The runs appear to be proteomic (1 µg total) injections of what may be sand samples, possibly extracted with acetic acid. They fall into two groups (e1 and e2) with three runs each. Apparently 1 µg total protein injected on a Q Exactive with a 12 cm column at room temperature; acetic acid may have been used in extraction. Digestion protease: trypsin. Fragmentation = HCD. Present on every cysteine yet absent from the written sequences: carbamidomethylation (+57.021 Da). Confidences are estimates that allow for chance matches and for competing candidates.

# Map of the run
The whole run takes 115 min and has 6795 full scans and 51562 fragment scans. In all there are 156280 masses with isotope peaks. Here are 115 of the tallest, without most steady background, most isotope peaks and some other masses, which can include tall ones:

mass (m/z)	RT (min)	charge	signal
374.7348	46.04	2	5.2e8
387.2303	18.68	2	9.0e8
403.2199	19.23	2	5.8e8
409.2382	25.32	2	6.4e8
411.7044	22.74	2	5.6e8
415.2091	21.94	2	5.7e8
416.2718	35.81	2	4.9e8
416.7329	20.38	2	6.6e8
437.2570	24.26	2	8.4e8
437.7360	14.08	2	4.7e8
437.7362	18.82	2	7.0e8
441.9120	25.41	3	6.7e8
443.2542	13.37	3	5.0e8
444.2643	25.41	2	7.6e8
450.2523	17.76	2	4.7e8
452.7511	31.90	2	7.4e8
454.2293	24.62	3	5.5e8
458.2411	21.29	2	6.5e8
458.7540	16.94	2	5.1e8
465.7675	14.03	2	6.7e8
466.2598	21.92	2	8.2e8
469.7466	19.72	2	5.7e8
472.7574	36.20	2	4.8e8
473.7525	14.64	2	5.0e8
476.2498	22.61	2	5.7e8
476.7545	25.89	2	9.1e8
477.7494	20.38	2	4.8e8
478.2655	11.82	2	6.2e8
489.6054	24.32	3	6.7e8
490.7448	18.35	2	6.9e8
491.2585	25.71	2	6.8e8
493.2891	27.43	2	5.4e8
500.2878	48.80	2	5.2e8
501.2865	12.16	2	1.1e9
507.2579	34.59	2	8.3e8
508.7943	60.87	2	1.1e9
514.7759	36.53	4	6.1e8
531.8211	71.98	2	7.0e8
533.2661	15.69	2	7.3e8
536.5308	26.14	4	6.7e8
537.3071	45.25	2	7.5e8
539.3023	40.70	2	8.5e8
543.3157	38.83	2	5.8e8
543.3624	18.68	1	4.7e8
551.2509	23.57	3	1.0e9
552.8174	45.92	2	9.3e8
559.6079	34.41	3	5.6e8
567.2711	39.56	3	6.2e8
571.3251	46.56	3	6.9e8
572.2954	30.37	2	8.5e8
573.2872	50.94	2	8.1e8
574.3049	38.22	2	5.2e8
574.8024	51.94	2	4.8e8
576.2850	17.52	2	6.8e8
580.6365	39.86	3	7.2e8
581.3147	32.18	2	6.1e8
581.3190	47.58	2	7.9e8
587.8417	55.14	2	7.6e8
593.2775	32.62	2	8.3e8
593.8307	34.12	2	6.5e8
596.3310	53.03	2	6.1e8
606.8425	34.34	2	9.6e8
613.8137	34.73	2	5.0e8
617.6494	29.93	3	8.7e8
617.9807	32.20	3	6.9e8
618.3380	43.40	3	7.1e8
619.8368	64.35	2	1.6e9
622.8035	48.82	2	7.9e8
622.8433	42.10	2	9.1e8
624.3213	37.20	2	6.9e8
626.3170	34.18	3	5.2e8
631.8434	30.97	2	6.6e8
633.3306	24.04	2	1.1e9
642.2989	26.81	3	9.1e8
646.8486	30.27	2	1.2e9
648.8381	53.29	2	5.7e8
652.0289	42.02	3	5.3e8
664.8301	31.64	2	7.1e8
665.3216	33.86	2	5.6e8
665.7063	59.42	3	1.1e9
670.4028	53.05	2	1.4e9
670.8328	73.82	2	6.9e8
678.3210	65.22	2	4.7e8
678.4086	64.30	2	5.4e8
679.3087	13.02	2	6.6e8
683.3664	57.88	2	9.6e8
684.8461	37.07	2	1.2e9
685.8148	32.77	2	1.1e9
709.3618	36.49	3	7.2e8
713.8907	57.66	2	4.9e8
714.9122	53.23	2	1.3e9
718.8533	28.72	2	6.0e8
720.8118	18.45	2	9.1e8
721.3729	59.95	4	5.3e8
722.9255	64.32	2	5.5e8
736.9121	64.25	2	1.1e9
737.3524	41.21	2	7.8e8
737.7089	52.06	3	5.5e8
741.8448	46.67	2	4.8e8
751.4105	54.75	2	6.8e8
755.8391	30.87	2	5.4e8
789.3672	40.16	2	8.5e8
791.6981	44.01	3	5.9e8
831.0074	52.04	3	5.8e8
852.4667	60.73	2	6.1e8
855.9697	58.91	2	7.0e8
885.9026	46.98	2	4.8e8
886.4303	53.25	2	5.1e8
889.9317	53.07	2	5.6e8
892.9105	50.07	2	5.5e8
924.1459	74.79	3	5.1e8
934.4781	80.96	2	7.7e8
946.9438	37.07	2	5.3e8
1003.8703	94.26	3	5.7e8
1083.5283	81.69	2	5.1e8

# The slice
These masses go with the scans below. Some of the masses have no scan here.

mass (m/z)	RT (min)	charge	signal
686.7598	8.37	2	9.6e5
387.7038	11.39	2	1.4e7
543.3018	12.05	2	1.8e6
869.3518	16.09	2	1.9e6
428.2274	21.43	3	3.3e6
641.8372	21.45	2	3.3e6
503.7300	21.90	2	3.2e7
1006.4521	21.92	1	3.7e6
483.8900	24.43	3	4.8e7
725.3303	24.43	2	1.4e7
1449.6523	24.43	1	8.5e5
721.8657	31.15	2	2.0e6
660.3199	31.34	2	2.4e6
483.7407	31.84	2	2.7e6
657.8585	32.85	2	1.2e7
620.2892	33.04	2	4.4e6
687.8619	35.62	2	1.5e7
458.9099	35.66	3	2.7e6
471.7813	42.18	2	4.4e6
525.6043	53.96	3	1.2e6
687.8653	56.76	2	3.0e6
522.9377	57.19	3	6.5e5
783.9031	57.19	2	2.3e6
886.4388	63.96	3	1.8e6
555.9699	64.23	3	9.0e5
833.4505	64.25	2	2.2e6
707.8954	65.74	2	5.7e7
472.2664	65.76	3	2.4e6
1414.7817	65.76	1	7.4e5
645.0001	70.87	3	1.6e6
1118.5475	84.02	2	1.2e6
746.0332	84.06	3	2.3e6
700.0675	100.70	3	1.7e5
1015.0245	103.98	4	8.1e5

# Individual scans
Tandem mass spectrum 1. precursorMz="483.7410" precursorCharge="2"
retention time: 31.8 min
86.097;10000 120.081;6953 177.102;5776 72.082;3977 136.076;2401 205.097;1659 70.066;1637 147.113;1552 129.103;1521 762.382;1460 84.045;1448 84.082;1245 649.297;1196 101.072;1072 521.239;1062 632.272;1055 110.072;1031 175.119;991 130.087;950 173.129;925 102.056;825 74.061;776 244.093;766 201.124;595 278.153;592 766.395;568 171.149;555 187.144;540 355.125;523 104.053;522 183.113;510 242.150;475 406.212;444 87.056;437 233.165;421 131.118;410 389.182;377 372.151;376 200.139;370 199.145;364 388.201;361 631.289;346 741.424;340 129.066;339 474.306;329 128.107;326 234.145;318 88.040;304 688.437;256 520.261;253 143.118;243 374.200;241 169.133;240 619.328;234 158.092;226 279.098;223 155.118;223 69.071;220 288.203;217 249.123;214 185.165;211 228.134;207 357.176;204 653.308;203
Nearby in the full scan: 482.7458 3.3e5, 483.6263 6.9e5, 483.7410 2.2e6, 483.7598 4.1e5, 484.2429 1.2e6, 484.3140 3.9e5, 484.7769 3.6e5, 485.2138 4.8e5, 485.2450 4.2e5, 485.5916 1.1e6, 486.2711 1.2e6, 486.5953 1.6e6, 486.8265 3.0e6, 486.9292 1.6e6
Peptide call: GFLQDQMK
P(correct): 0.99
Labelled peaks:
147.113: y1 +K
278.153: y2 +M
406.212: y3 +Q
521.239: y4 +D
649.297: y5 +Q
762.382: y6 +L
205.097: b2 +GF
129.103: y1-H2O
130.087: y1-NH3
388.201: y3-H2O
389.182: y3-NH3
631.289: y5-H2O
632.272: y5-NH3
177.102: a2
242.150: internal LQ
244.093: internal QD
357.176: internal LQD
372.151: internal QDQ
84.045: Imm-Q-NH3
84.082: Imm-K-NH3
86.097: Imm-L/I
88.040: Imm-D
101.072: Imm-Q
104.053: Imm-M
120.081: Imm-F

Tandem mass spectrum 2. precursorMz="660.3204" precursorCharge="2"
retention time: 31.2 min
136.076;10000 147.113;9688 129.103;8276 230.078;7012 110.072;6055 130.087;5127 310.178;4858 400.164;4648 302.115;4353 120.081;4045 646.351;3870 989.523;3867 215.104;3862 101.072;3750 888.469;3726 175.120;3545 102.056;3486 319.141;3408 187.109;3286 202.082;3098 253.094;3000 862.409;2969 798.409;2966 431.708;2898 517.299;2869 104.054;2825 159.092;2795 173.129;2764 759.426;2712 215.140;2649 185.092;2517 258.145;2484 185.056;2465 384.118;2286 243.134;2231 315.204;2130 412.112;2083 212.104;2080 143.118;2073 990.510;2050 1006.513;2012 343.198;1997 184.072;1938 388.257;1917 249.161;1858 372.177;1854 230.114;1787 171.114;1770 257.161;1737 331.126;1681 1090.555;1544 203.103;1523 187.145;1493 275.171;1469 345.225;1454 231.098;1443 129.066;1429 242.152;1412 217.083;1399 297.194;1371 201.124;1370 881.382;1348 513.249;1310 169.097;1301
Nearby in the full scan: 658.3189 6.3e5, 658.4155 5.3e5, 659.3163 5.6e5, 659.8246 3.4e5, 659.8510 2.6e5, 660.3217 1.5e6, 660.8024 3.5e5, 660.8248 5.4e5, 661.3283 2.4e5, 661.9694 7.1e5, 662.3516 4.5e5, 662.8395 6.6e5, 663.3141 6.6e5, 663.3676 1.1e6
Peptide call: NDTTELEELQK
P(correct): 0.99
Labelled peaks:
147.113: y1 +K
275.171: y2 +Q
388.257: y3 +L
517.299: y4 +E
759.426: y6 +LE
888.469: y7 +E
989.523: y8 +T
1090.555: y9 +T
230.078: b2 +ND
331.126: b3 +T
129.103: y1-H2O
130.087: y1-NH3
257.161: y2-H2O
258.145: y2-NH3
202.082: a2
372.177: internal ELE
101.072: Imm-Q
102.056: Imm-E

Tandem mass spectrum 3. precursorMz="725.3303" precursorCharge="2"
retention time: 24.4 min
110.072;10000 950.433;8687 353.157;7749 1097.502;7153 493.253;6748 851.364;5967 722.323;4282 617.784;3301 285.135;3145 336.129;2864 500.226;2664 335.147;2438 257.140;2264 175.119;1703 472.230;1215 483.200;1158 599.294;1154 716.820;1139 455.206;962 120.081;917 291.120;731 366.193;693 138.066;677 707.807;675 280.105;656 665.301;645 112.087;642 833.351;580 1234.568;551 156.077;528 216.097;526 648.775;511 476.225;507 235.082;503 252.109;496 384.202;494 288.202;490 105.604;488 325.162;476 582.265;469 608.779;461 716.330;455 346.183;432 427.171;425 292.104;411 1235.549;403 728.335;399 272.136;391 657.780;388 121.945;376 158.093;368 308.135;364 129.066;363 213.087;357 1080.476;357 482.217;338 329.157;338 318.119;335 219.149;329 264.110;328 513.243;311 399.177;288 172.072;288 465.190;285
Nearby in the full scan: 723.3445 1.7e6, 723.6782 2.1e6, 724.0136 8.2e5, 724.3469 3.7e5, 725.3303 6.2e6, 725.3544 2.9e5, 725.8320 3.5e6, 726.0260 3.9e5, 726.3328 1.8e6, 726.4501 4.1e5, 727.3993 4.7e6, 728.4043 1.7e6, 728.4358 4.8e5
Peptide call: TNHFVEGGDFGNR
P(correct): 0.99
Labelled peaks:
175.119: y1 +R
346.183: y3 +GN
493.253: y4 +F
665.301: y6 +GD
722.323: y7 +G
851.364: y8 +E
950.433: y9 +V
1097.502: y10 +F
1234.568: y11 +H
617.784: y11 2+
216.097: b2 +TN
353.157: b3 +H
500.226: b4 +F
599.294: b5 +V
728.335: b6 +E
158.093: y1-NH3
272.136: y2-NH3
329.157: y3-NH3
476.225: y4-NH3
833.351: y8-H2O
1080.476: y10-NH3
608.779: y11-H2O 2+
335.147: b3-H2O
336.129: b3-NH3
482.217: b4-H2O
483.200: b4-NH3
582.265: b5-NH3
325.162: a3
472.230: a4
716.330: precursor-H2O 2+
716.820: precursor-NH3 2+
172.072: internal GN
252.109: internal NH
257.140: internal HF-CO
285.135: internal HF
384.202: internal HFV
399.177: internal NHF
513.243: internal HFVE
110.072: Imm-H
112.087: Imm-R-NH3
120.081: Imm-F

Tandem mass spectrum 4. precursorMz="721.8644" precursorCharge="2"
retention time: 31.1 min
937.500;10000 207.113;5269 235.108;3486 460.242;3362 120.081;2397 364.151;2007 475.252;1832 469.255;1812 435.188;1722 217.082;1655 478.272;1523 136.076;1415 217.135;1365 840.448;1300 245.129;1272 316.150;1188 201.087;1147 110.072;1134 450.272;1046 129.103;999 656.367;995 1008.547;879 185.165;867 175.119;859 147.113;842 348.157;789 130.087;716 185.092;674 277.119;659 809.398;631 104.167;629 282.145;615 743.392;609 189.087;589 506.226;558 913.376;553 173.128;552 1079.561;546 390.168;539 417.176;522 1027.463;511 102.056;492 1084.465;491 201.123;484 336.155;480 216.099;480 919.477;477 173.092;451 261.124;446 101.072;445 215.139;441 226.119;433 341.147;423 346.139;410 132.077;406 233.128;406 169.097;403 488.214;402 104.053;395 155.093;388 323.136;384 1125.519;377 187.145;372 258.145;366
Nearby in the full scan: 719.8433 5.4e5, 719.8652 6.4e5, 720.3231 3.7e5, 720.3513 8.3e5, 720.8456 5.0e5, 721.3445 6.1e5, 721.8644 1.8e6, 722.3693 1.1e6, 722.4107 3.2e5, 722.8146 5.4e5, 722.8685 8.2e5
Peptide call: SFEAAPPSPVPSEK
P(correct): 0.99
Labelled peaks:
147.113: y1 +K
460.242: y4 +PSE
656.367: y6 +PV
743.392: y7 +S
840.448: y8 +P
937.500: y9 +P
469.255: y9 2+
1008.547: y10 +A
235.108: b2 +SF
364.151: b3 +E
435.188: b4 +A
506.226: b5 +A
129.103: y1-H2O
130.087: y1-NH3
258.145: y2-H2O
346.139: b3-H2O
417.176: b4-H2O
488.214: b5-H2O
207.113: a2
336.155: a3
169.097: internal AP
173.092: internal EA-CO
185.092: internal PS
189.087: internal SE-CO
201.087: internal EA
217.082: internal SE
277.119: internal FE
282.145: internal PPS
348.157: internal FEA
102.056: Imm-E
120.081: Imm-F

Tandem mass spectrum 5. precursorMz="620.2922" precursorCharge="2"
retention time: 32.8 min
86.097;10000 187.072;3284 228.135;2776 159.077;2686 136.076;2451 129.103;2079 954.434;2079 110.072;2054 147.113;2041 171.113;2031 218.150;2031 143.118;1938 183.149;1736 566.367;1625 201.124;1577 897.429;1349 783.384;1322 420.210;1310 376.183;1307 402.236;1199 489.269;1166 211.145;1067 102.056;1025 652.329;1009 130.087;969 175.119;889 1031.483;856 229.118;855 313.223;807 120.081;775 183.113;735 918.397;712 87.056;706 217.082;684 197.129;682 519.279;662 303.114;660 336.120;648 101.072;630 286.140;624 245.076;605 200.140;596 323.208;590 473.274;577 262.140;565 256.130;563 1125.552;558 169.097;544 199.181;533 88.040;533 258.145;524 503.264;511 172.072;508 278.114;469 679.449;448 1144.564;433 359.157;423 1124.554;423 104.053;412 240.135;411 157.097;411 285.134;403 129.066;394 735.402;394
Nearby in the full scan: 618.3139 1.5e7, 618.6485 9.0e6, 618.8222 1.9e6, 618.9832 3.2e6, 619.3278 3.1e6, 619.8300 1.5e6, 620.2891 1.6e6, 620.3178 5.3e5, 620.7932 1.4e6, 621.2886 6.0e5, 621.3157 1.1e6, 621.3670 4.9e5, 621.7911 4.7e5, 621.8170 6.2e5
Peptide call: DAVGNMYLNDK
P(correct): 0.99
Labelled peaks:
147.113: y1 +K
262.140: y2 +D
376.183: y3 +N
489.269: y4 +L
652.329: y5 +Y
954.434: y8 +GNM
1124.554: y10 +AV
187.072: b2 +DA
286.140: b3 +V
129.103: y1-H2O
130.087: y1-NH3
359.157: y3-NH3
88.040: a1
159.077: a2
258.145: a3
143.118: internal AV-CO
157.097: internal VG
171.113: internal AV
172.072: internal GN
200.140: internal LN-CO
228.135: internal LN
303.114: internal GNM
86.097: Imm-L/I
87.056: Imm-N
104.053: Imm-M
136.076: Imm-Y
1125.552: y10 iso1

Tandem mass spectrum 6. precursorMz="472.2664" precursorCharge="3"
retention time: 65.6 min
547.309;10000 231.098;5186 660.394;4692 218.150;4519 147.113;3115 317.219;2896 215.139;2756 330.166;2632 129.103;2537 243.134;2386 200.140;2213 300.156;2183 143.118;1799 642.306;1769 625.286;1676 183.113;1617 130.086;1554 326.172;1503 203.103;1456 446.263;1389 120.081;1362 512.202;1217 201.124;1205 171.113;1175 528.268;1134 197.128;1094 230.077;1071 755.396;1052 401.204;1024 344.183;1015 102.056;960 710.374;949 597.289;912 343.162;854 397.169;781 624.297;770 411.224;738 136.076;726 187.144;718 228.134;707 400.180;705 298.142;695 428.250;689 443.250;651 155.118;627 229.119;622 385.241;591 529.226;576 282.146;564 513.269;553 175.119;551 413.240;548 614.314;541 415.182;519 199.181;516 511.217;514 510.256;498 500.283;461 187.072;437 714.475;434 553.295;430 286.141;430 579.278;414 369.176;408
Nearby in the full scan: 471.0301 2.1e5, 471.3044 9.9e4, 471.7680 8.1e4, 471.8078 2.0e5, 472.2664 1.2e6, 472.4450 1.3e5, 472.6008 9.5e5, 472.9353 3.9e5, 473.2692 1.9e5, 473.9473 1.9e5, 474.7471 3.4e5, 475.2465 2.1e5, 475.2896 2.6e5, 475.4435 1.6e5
Peptide call: IEGLDNLITEVAK
P(correct): 0.99
Labelled peaks:
147.113: y1 +K
218.150: y2 +A
317.219: y3 +V
446.263: y4 +E
547.309: y5 +T
660.394: y6 +I
243.134: b2 +IE
300.156: b3 +G
413.240: b4 +L
528.268: b5 +D
642.306: b6 +N
755.396: b7 +L
129.103: y1-H2O
130.086: y1-NH3
200.140: y2-H2O
201.124: y2-NH3
428.250: y4-H2O
282.146: b3-H2O
510.256: b5-H2O
624.297: b6-H2O
625.286: b6-NH3
215.139: a2
614.314: a6
143.118: internal GL-CO
171.113: internal GL
187.072: internal EG
203.103: internal TE-CO
228.134: internal NL
229.119: internal LD
230.077: internal DN
231.098: internal TE
286.141: internal GLD
326.172: internal ITE-H2O
330.166: internal TEV
343.162: internal LDN
344.183: internal ITE
400.180: internal GLDN
401.204: internal TEVA
415.182: internal EGLD
443.250: internal ITEV
102.056: Imm-E

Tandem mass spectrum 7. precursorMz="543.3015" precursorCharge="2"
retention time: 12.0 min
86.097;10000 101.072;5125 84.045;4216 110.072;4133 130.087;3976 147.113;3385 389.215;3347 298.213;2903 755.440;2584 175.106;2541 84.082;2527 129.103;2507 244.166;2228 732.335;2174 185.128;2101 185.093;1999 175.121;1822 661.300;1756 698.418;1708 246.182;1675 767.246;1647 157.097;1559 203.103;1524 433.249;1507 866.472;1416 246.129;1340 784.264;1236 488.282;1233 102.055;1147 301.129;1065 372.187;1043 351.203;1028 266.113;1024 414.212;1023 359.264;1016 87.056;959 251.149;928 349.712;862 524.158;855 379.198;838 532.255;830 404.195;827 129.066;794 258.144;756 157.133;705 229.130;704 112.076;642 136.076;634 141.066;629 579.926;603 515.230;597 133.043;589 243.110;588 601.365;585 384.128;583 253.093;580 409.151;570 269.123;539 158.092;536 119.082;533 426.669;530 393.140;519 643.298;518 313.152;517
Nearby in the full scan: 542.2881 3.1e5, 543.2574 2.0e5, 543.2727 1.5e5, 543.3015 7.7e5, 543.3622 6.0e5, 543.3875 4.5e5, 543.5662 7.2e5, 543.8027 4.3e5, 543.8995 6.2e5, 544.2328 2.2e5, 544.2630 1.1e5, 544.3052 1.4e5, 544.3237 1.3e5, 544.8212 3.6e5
Peptide call: TTQGPLVNQK
P(correct): 0.99
Labelled peaks:
147.113: y1 +K
389.215: y3 +NQ
488.282: y4 +V
601.365: y5 +L
698.418: y6 +P
349.712: y6 2+
755.440: y7 +G
203.103: b2 +TT
129.103: y1-H2O
130.087: y1-NH3
258.144: y2-NH3
372.187: y3-NH3
866.472: y8-NH3
185.093: b2-H2O
313.152: b3-H2O
175.106: a2
84.045: Imm-Q-NH3
84.082: Imm-K-NH3
86.097: Imm-L/I
87.056: Imm-N
101.072: Imm-Q

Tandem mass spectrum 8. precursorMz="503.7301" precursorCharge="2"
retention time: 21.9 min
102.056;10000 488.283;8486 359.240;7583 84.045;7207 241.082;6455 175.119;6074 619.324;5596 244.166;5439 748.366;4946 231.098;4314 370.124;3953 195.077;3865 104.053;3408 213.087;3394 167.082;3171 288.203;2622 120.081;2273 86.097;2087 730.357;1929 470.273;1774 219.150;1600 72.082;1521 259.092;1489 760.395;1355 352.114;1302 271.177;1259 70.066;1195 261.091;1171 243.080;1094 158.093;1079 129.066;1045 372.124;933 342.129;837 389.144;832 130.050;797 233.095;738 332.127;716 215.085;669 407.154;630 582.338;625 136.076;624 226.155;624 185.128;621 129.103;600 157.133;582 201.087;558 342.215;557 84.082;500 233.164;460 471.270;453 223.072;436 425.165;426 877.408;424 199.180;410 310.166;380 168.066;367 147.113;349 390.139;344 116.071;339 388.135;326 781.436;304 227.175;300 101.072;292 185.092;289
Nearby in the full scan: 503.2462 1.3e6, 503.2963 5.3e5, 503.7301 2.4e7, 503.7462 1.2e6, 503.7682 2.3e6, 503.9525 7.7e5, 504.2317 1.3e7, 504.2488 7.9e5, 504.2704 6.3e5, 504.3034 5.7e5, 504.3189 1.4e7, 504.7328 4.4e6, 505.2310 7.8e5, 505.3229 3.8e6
Peptide call: EEEMEALR
P(correct): 0.99
Labelled peaks:
175.119: y1 +R
288.203: y2 +L
359.240: y3 +A
488.283: y4 +E
619.324: y5 +M
310.166: y5 2+
748.366: y6 +E
877.408: y7 +E
259.092: b2 +EE
388.135: b3 +E
158.093: y1-NH3
271.177: y2-NH3
342.215: y3-NH3
470.273: y4-H2O
730.357: y6-H2O
241.082: b2-H2O
370.124: b3-H2O
102.056: a1
231.098: a2
157.133: internal AL-CO
185.128: internal AL
201.087: internal EA
233.095: internal EM-CO
243.080: internal EM-H2O
261.091: internal EM
332.127: internal MEA
84.045: Imm-E-H2O
86.097: Imm-L/I
104.053: Imm-M

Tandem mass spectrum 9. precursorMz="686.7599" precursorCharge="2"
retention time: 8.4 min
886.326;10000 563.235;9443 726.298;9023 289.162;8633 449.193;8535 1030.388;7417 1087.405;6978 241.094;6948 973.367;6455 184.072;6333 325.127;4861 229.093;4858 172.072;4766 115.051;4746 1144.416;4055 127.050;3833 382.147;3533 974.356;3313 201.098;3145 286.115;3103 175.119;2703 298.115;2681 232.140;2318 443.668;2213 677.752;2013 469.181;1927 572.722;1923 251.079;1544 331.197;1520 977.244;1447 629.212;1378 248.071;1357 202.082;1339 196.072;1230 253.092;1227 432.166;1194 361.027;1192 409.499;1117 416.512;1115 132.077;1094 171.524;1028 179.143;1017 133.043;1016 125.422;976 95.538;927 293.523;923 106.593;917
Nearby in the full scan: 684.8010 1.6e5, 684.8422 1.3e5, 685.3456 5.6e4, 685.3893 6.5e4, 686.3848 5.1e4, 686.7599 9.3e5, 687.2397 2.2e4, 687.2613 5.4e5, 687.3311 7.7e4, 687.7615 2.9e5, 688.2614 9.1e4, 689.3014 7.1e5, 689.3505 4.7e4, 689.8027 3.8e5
Peptide call: GGGGGGGSCYNCGGR
P(correct): 0.99
Labelled peaks:
175.119: y1 +R
232.140: y2 +G
289.162: y3 +G
449.193: y4 +C
563.235: y5 +N
726.298: y6 +Y
886.326: y7 +C
443.668: y7 2+
973.367: y8 +S
1030.388: y9 +G
1087.405: y10 +G
1144.416: y11 +G
572.722: y11 2+
115.051: b2 +GG
172.072: b3 +G
229.093: b4 +G
286.115: b5 +G
432.166: y4-NH3
325.127: b6-H2O
382.147: b7-H2O
469.181: b8-H2O
629.212: b9-H2O
201.098: a4
677.752: precursor-H2O 2+
184.072: internal GGS-H2O
202.082: internal GGS
248.071: internal SC
133.043: Imm-C(cam)

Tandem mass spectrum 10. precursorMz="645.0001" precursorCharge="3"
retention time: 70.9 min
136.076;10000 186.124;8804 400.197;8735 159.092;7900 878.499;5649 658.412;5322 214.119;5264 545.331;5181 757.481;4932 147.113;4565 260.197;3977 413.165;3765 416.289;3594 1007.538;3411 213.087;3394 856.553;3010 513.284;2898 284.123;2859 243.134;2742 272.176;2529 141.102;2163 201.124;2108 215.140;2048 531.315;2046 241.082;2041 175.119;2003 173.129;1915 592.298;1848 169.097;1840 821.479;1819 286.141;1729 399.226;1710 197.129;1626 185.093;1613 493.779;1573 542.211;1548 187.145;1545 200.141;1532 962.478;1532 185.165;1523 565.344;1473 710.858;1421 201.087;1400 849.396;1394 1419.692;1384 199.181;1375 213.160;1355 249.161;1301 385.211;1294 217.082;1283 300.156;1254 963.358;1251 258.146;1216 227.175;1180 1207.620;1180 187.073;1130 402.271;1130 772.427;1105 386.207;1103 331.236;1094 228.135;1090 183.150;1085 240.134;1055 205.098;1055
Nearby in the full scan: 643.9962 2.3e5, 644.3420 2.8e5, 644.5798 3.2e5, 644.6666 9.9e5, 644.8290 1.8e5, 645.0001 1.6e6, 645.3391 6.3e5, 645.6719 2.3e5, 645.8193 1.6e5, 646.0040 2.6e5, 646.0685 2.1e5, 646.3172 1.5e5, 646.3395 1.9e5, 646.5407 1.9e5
Peptide call: NVWIPDAEEGYIEGVIK via the M+1 peak
P(correct): 0.99
Labelled peaks:
147.113: y1 +K
260.197: y2 +I
416.289: y4 +GV
545.331: y5 +E
658.412: y6 +I
821.479: y7 +Y
878.499: y8 +G
1007.538: y9 +E
1207.620: y11 +AE
1419.692: y13 +PD
214.119: b2 +NV
400.197: b3 +W
513.284: b4 +I
186.124: a2
185.093: internal PD-CO
185.165: internal VI-CO
187.073: internal DA
201.087: internal AE
213.087: internal PD
213.160: internal VI
215.140: internal IE-CO
243.134: internal IE
284.123: internal PDA
286.141: internal EGV
300.156: internal IEG
399.226: internal IEGV
413.165: internal PDAE
542.211: internal PDAEE
136.076: Imm-Y
159.092: Imm-W

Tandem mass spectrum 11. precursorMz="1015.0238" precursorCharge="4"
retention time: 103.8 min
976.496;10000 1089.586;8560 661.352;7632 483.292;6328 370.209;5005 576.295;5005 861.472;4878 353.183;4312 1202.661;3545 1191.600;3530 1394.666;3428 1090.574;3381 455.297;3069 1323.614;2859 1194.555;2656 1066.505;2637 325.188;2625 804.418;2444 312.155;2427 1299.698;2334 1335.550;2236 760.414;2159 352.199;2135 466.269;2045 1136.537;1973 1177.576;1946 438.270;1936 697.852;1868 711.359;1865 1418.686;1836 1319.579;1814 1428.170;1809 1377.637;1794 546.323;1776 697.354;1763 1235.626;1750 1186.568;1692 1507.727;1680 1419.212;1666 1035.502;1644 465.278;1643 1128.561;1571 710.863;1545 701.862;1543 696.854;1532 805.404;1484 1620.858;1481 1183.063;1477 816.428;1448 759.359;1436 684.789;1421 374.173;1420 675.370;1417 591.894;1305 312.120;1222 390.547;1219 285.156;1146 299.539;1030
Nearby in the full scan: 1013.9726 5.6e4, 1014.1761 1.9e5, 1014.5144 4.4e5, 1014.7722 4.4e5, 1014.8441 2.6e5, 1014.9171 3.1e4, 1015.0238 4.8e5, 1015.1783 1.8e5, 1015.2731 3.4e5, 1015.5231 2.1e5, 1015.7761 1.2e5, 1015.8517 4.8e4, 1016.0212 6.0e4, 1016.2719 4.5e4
Peptide call: QLGAIPVDYTSDQATQELIEHAPFEVILDTVDSQLAK via the M+2 peak
P(correct): 0.90
Labelled peaks:
546.323: y5
661.352: y6 +D
760.414: y7 +V
861.472: y8 +T
976.496: y9 +D
1089.586: y10 +L
1202.661: y11 +I
1191.600: y32 3+
370.209: b4
483.292: b5 +I
352.199: b4-H2O
353.183: b4-NH3
465.278: b5-H2O
466.269: b5-NH3
1128.561: b11-NH3
1418.686: b26-NH3 2+
455.297: a5
312.155: internal PVD
374.173: internal PFE

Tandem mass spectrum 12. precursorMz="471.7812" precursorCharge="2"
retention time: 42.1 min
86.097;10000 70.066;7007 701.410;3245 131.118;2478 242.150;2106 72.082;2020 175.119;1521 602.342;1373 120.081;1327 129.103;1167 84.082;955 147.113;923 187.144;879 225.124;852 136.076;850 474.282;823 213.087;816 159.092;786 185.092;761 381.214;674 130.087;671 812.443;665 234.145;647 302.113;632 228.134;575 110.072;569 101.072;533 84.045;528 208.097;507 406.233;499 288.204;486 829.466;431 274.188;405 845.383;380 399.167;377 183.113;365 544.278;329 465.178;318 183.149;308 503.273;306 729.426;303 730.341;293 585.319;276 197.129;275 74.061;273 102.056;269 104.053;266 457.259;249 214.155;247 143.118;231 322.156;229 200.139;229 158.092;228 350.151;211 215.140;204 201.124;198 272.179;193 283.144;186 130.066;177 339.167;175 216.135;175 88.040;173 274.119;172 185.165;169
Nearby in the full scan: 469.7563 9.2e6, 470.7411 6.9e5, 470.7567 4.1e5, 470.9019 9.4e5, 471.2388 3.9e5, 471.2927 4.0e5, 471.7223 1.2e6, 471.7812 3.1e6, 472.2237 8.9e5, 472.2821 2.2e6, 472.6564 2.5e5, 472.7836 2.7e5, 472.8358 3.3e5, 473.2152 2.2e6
Peptide call: LQVQWIR
P(correct): 0.99
Labelled peaks:
175.119: y1 +R
288.204: y2 +I
474.282: y3 +W
602.342: y4 +Q
701.410: y5 +V
829.466: y6 +Q
242.150: b2 +LQ
158.092: y1-NH3
457.259: y3-NH3
585.319: y4-NH3
812.443: y6-NH3
225.124: b2-NH3
214.155: a2
200.139: internal QV-CO
228.134: internal QV
72.082: Imm-V
84.045: Imm-Q-NH3
86.097: Imm-L/I
101.072: Imm-Q
159.092: Imm-W

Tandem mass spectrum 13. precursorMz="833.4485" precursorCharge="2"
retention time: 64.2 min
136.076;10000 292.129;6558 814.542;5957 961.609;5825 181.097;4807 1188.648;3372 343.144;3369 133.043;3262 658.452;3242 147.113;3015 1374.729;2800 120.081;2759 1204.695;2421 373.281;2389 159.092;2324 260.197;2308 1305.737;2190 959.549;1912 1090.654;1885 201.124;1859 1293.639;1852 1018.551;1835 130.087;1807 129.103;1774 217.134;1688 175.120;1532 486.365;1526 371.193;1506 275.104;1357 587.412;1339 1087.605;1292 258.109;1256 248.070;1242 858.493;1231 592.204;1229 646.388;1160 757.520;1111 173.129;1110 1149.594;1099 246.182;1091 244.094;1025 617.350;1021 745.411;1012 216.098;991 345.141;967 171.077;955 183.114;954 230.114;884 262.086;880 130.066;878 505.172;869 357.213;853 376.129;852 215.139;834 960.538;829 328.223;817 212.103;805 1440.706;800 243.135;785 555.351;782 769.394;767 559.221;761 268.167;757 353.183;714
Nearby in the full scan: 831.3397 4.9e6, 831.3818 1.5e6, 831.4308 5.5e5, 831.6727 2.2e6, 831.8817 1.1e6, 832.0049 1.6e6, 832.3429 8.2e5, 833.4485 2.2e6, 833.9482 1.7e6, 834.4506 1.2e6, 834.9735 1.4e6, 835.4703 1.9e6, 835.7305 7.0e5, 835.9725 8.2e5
Peptide call: ISCTNEFGVATLLIK
P(correct): 0.99
Labelled peaks:
147.113: y1 +K
260.197: y2 +I
373.281: y3 +L
486.365: y4 +L
587.412: y5 +T
658.452: y6 +A
757.520: y7 +V
814.542: y8 +G
961.609: y9 +F
1090.654: y10 +E
1204.695: y11 +N
1305.737: y12 +T
201.124: b2 +IS
129.103: y1-H2O
130.087: y1-NH3
183.114: b2-H2O
343.144: b3-H2O
559.221: b5-NH3
173.129: a2
328.223: internal TLL
345.141: internal TNE
376.129: internal CTN
505.172: internal CTNE
120.081: Imm-F
133.043: Imm-C(cam)

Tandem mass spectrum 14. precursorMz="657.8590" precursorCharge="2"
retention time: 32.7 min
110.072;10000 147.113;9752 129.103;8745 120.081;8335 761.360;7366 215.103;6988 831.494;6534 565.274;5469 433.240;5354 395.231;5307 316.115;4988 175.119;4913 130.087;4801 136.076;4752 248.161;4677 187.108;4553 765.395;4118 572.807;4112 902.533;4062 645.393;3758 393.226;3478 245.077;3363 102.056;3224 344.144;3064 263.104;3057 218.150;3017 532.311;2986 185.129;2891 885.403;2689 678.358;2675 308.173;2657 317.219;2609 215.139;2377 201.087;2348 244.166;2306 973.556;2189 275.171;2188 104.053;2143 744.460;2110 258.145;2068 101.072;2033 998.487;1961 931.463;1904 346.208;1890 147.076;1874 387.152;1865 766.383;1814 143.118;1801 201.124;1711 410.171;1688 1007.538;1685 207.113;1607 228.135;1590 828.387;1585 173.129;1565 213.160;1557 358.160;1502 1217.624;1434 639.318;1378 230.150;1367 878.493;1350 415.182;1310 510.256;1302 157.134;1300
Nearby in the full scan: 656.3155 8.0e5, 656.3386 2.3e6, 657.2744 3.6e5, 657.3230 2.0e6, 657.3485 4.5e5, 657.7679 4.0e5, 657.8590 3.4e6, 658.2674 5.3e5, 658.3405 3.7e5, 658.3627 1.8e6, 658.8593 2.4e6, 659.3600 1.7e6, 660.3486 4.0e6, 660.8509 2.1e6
Peptide call: VAHEGDYLLVAK
P(correct): 0.99
Labelled peaks:
147.113: y1 +K
218.150: y2 +A
317.219: y3 +V
878.493: y8
1007.538: y9 +E
572.807: y10 2+ +H
308.173: b3 +VAH
885.403: b8
998.487: b9 +L
129.103: y1-H2O
130.087: y1-NH3
201.124: y2-NH3
143.118: a2
102.056: Imm-E
110.072: Imm-H
136.076: Imm-Y

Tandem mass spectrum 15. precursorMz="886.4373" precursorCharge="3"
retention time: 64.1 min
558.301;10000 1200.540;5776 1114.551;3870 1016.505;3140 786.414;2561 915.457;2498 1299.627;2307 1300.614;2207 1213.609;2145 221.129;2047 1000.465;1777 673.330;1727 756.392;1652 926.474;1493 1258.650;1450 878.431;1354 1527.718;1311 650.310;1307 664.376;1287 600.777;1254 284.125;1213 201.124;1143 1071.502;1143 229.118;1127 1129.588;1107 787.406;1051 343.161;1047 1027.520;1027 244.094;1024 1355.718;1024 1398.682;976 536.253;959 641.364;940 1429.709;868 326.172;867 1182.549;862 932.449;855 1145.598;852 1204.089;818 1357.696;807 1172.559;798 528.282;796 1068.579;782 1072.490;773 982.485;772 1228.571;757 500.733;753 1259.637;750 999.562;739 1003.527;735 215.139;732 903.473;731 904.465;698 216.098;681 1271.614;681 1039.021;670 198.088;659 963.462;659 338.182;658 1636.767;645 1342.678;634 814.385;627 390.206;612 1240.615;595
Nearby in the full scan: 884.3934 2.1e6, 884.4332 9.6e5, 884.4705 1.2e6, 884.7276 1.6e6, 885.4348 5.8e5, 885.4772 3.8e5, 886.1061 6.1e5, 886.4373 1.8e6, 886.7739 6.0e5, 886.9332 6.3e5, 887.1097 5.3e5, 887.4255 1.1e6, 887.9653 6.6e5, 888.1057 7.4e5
Peptide call: REEIIDEDAEVVELTELDPQASR via the M+1 peak
P(correct): 0.99
Labelled peaks:
558.301: y5
673.330: y6 +D
786.414: y7 +L
915.457: y8 +E
1016.505: y9 +T
1129.588: y10 +L
1357.696: y12 +VE
528.282: b4
641.364: b5 +I
756.392: b6 +D
1000.465: b8 +ED
500.733: b8 2+
1071.502: b9 +A
536.253: b9 2+
1200.540: b10 +E
600.777: b10 2+
1299.627: b11 +V
650.310: b11 2+
1398.682: b12 +V
1527.718: b13 +E
1240.615: y11-H2O
1271.614: a11
201.124: internal ID-CO
215.139: internal LT
229.118: internal ID
326.172: internal LDP

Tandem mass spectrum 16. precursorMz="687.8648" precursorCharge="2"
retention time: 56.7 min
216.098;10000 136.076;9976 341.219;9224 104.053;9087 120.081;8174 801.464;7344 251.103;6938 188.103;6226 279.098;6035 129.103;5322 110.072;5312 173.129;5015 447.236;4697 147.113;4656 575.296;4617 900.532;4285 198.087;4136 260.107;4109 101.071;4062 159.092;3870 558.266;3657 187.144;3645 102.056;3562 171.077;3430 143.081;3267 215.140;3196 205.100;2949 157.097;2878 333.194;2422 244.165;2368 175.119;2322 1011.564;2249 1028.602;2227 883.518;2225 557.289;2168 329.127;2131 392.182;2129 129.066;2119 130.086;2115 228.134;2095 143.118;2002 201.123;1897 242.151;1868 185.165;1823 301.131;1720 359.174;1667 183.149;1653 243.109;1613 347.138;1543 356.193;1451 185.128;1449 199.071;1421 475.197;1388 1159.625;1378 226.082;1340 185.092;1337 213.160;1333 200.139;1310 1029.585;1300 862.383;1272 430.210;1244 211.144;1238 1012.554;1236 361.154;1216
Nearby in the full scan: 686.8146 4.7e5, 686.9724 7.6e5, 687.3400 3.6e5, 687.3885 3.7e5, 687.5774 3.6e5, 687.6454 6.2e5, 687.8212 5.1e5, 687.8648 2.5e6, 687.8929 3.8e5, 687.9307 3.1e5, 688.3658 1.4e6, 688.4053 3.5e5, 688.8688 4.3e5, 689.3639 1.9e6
Peptide call: NTMQVLIQNWK
P(correct): 0.99
Labelled peaks:
147.113: y1 +K
333.194: y2 +W
447.236: y3 +N
575.296: y4 +Q
801.464: y6 +LI
900.532: y7 +V
1159.625: y9 +MQ
216.098: b2 +NT
347.138: b3 +M
475.197: b4 +Q
129.103: y1-H2O
130.086: y1-NH3
430.210: y3-NH3
558.266: y4-NH3
1011.564: y8-NH3
198.087: b2-H2O
199.071: b2-NH3
329.127: b3-H2O
188.103: a2
341.219: internal QVL
356.193: internal IQN
359.174: internal MQV
361.154: internal TMQ
101.071: Imm-Q
104.053: Imm-M
159.092: Imm-W

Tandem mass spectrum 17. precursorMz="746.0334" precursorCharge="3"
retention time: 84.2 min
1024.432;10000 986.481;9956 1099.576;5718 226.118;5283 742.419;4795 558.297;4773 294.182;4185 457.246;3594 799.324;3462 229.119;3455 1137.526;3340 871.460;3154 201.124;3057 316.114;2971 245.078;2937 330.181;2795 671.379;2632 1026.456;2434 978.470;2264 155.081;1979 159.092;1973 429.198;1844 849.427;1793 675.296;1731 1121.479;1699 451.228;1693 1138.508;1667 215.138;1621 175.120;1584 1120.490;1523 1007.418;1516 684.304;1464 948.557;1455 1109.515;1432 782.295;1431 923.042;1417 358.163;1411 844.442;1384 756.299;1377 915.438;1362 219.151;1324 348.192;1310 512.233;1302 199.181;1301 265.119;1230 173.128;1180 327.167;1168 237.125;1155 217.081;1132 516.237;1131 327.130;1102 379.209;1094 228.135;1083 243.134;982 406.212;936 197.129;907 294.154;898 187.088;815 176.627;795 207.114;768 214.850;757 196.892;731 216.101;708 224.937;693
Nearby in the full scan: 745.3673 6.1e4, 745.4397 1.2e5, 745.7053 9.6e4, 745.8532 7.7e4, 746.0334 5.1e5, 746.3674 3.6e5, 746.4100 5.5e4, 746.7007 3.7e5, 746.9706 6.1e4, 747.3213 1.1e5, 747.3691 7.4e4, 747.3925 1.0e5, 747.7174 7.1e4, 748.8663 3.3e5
Peptide call: GPAPQTNQDDIIDEALTYFK
P(correct): 0.99
Labelled peaks:
294.182: y2 +FK
457.246: y3 +Y
558.297: y4 +T
671.379: y5 +L
742.419: y6 +A
871.460: y7 +E
986.481: y8 +D
1099.576: y9 +I
155.081: b2 +GP
226.118: b3 +A
451.228: b5 +PQ
1024.432: b10
1137.526: b11 +I
1007.418: b10-NH3
1120.490: b11-NH3
197.129: internal LT-H2O
201.124: internal DI-CO
215.138: internal LT
217.081: internal DE-CO
229.119: internal DI
237.125: internal TY-CO
245.078: internal DE
265.119: internal TY
316.114: internal DEA
327.167: internal PQT
358.163: internal IDE
429.198: internal IDEA

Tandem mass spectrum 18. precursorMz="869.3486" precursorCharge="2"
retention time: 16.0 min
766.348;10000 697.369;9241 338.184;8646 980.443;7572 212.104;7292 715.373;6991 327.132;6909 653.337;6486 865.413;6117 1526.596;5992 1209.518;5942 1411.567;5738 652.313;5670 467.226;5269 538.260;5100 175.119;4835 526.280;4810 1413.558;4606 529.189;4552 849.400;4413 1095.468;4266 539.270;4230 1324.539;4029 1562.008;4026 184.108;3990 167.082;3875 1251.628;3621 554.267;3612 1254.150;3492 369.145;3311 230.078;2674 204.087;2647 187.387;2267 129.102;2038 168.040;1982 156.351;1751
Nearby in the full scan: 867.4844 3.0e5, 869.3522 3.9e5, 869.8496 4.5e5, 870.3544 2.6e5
Peptide call: PNDSDNDDVNNAEYR
P(correct): 0.99
Labelled peaks:
175.119: y1 +R
338.184: y2 +Y
467.226: y3 +E
538.260: y4 +A
652.313: y5 +N
766.348: y6 +N
865.413: y7 +V
980.443: y8 +D
1095.468: y9 +D
1209.518: y10 +N
1324.539: y11 +D
1411.567: y12 +S
1526.596: y13 +D
212.104: b2 +PN
327.132: b3 +D
529.189: b5 +SD
184.108: a2
230.078: internal ND

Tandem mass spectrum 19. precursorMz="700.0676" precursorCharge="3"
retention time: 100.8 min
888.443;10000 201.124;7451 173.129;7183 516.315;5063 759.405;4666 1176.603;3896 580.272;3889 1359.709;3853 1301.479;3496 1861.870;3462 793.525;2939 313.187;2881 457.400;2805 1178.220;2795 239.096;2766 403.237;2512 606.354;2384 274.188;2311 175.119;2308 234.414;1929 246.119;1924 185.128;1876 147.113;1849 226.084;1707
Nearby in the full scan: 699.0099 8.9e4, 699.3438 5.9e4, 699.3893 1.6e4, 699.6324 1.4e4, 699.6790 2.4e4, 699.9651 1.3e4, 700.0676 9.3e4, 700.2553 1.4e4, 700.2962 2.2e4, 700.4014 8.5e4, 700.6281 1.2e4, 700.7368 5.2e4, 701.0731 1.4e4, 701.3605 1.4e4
Peptide call: SIILALQALSSLEQDIEVR
P(correct): 0.90
Labelled peaks:
175.119: y1 +R
274.188: y2 +V
516.315: y4 +IE
759.405: y6 +QD
888.443: y7 +E
1359.709: y12
201.124: b2 +SI
173.129: a2
185.128: internal LA
313.187: internal ALQ

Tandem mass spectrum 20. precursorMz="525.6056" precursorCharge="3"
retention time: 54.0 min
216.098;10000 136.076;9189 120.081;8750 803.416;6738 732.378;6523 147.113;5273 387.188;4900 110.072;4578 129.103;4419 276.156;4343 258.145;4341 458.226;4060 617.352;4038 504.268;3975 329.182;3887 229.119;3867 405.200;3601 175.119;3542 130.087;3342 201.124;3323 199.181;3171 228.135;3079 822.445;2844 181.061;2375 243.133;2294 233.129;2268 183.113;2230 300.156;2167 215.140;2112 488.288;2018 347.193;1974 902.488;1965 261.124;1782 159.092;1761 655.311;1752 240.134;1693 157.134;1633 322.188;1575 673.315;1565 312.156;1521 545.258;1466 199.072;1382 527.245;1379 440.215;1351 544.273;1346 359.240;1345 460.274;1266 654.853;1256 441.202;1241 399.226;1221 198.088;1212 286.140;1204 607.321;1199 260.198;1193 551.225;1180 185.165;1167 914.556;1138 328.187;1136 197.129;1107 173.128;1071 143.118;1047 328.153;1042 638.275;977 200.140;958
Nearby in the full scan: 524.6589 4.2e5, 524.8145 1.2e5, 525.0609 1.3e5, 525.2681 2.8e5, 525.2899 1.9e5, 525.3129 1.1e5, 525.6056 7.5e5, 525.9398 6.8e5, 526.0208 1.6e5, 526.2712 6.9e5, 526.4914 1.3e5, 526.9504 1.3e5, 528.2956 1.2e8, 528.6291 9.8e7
Peptide call: SQLESQVADLVEEK
P(correct): 0.99
Labelled peaks:
147.113: y1 +K
276.156: y2 +E
405.200: y3 +E
504.268: y4 +V
617.352: y5 +L
732.378: y6 +D
803.416: y7 +A
902.488: y8 +V
216.098: b2 +SQ
329.182: b3 +L
458.226: b4 +E
545.258: b5 +S
673.315: b6 +Q
129.103: y1-H2O
130.087: y1-NH3
258.145: y2-H2O
387.188: y3-H2O
198.088: b2-H2O
199.072: b2-NH3
312.156: b3-NH3
440.215: b4-H2O
441.202: b4-NH3
527.245: b5-H2O
655.311: b6-H2O
200.140: internal QV-CO
201.124: internal DL-CO
215.140: internal LE-CO
228.135: internal QV
229.119: internal DL
243.133: internal LE
286.140: internal VAD
300.156: internal ADL
328.187: internal DLV
399.226: internal VADL

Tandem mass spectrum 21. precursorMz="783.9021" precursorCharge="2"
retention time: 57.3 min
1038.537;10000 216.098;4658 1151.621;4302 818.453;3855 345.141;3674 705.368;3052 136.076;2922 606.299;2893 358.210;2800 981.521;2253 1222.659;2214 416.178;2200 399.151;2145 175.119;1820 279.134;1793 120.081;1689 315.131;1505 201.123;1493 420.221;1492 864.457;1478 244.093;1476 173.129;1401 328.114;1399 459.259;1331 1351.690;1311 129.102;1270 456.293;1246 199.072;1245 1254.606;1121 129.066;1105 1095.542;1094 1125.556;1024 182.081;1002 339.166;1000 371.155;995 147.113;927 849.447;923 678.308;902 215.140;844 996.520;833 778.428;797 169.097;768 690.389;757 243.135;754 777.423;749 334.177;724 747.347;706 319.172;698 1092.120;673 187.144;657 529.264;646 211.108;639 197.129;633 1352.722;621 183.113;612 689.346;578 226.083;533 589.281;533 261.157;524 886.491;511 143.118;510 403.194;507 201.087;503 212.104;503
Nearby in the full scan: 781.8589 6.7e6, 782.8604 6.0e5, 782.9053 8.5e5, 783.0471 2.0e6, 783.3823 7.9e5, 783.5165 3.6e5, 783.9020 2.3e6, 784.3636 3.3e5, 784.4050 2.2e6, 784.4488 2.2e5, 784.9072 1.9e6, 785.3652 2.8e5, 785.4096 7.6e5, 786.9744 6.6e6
Peptide call: TNEALGYIVWTGSR
P(correct): 0.99
Labelled peaks:
175.119: y1 +R
319.172: y3 +GS
420.221: y4 +T
606.299: y5 +W
705.368: y6 +V
818.453: y7 +I
981.521: y8 +Y
1038.537: y9 +G
1151.621: y10 +L
1222.659: y11 +A
1351.690: y12 +E
216.098: b2 +TN
345.141: b3 +E
416.178: b4 +A
529.264: b5 +L
403.194: y4-NH3
199.072: b2-NH3
328.114: b3-NH3
399.151: b4-NH3
201.087: internal EA
226.083: internal NE-H2O
244.093: internal NE
315.131: internal NEA
334.177: internal LGY
136.076: Imm-Y

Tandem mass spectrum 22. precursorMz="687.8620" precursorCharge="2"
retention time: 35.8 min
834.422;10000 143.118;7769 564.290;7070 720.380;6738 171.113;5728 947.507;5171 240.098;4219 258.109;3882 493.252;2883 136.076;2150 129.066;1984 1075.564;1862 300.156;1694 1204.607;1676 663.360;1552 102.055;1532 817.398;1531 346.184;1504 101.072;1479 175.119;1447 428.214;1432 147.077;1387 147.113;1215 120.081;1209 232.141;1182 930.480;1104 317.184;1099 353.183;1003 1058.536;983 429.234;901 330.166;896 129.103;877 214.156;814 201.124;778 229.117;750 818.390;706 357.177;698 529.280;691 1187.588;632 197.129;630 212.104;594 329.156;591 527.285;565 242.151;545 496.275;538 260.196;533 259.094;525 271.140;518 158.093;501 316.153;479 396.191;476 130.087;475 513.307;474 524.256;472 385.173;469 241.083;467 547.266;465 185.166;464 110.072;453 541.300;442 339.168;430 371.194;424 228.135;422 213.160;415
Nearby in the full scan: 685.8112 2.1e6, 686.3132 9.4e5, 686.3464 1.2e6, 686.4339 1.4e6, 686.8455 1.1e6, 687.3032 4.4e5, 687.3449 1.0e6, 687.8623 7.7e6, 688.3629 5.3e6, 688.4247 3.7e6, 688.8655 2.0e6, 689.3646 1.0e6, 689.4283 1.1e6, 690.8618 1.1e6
Peptide call: AVEQLNGVAFNGR
P(correct): 0.99
Labelled peaks:
175.119: y1 +R
232.141: y2 +G
346.184: y3 +N
493.252: y4 +F
564.290: y5 +A
663.360: y6 +V
720.380: y7 +G
834.422: y8 +N
947.507: y9 +L
1075.564: y10 +Q
1204.607: y11 +E
171.113: b2 +AV
300.156: b3 +E
428.214: b4 +Q
541.300: b5 +L
158.093: y1-NH3
329.156: y3-NH3
547.266: y5-NH3
817.398: y8-NH3
930.480: y9-NH3
1058.536: y10-NH3
1187.588: y11-NH3
143.118: a2
513.307: a5
201.124: internal VE-CO
214.156: internal QL-CO
228.135: internal LN
229.117: internal VE
240.098: internal EQ-H2O
242.151: internal QL
258.109: internal EQ
271.140: internal NGV
339.168: internal VEQ-H2O
353.183: internal EQL-H2O
357.177: internal VEQ
371.194: internal EQL
101.072: Imm-Q
102.055: Imm-E
120.081: Imm-F

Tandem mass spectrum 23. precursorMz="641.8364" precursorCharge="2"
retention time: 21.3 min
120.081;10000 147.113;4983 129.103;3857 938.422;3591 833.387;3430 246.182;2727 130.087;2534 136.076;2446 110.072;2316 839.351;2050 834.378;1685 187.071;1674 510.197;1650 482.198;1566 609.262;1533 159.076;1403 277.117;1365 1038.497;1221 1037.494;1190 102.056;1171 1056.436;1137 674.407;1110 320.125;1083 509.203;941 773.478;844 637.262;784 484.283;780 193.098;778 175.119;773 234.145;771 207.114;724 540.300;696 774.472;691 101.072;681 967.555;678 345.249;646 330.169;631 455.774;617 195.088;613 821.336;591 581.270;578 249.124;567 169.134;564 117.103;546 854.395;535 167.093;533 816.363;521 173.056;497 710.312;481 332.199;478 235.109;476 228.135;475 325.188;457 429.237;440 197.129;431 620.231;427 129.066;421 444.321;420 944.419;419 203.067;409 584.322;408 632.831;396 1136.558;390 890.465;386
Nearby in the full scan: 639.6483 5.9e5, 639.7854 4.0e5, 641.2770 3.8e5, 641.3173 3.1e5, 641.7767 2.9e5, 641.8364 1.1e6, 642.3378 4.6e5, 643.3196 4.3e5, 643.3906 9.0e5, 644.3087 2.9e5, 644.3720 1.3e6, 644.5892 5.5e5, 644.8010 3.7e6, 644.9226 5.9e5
Peptide call: DAEGHVTEVVVK
P(correct): 0.99
Labelled peaks:
147.113: y1 +K
246.182: y2 +V
345.249: y3 +V
444.321: y4 +V
674.407: y6 +TE
773.478: y7 +V
455.774: y8 2+ +H
967.555: y9 +G
484.283: y9 2+
584.322: y11 2+ +AE
187.071: b2 +DA
510.197: b5 +EGH
609.262: b6 +V
710.312: b7 +T
839.351: b8 +E
938.422: b9 +V
1037.494: b10 +V
1136.558: b11 +V
129.103: y1-H2O
130.087: y1-NH3
821.336: b8-H2O
159.076: a2
482.198: a5
581.270: a6
632.831: precursor-H2O 2+
167.093: internal GH-CO
195.088: internal GH
330.169: internal VTE
429.237: internal VTEV
102.056: Imm-E
110.072: Imm-H
1038.497: b10 iso1

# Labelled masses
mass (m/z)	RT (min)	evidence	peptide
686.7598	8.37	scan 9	GGGGGGGSCYNCGGR
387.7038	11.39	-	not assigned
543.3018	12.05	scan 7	TTQGPLVNQK
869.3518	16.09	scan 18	PNDSDNDDVNNAEYR
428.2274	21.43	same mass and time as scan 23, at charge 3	DAEGHVTEVVVK
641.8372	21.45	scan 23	DAEGHVTEVVVK
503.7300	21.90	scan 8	EEEMEALR
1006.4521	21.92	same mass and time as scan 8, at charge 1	EEEMEALR
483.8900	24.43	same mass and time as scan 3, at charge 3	TNHFVEGGDFGNR
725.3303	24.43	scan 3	TNHFVEGGDFGNR
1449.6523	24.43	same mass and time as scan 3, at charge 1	TNHFVEGGDFGNR
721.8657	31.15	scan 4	SFEAAPPSPVPSEK
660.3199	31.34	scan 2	NDTTELEELQK
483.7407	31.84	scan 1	GFLQDQMK
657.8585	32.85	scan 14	VAHEGDYLLVAK
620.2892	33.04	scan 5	DAVGNMYLNDK
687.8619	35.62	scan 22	AVEQLNGVAFNGR
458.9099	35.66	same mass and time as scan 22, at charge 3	AVEQLNGVAFNGR
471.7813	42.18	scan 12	LQVQWIR
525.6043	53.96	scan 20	SQLESQVADLVEEK
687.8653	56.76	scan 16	NTMQVLIQNWK
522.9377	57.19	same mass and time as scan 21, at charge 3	TNEALGYIVWTGSR
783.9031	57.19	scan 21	TNEALGYIVWTGSR
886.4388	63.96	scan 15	REEIIDEDAEVVELTELDPQASR via the M+1 peak
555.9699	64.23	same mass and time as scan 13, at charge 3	ISCTNEFGVATLLIK
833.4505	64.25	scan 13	ISCTNEFGVATLLIK
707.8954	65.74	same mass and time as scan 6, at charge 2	IEGLDNLITEVAK
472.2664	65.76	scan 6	IEGLDNLITEVAK
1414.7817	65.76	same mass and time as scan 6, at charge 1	IEGLDNLITEVAK
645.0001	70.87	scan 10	NVWIPDAEEGYIEGVIK via the M+1 peak
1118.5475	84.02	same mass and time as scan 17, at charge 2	GPAPQTNQDDIIDEALTYFK
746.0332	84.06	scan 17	GPAPQTNQDDIIDEALTYFK
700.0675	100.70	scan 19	SIILALQALSSLEQDIEVR
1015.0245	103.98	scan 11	QLGAIPVDYTSDQATQELIEHAPFEVILDTVDSQLAK via the M+2 peak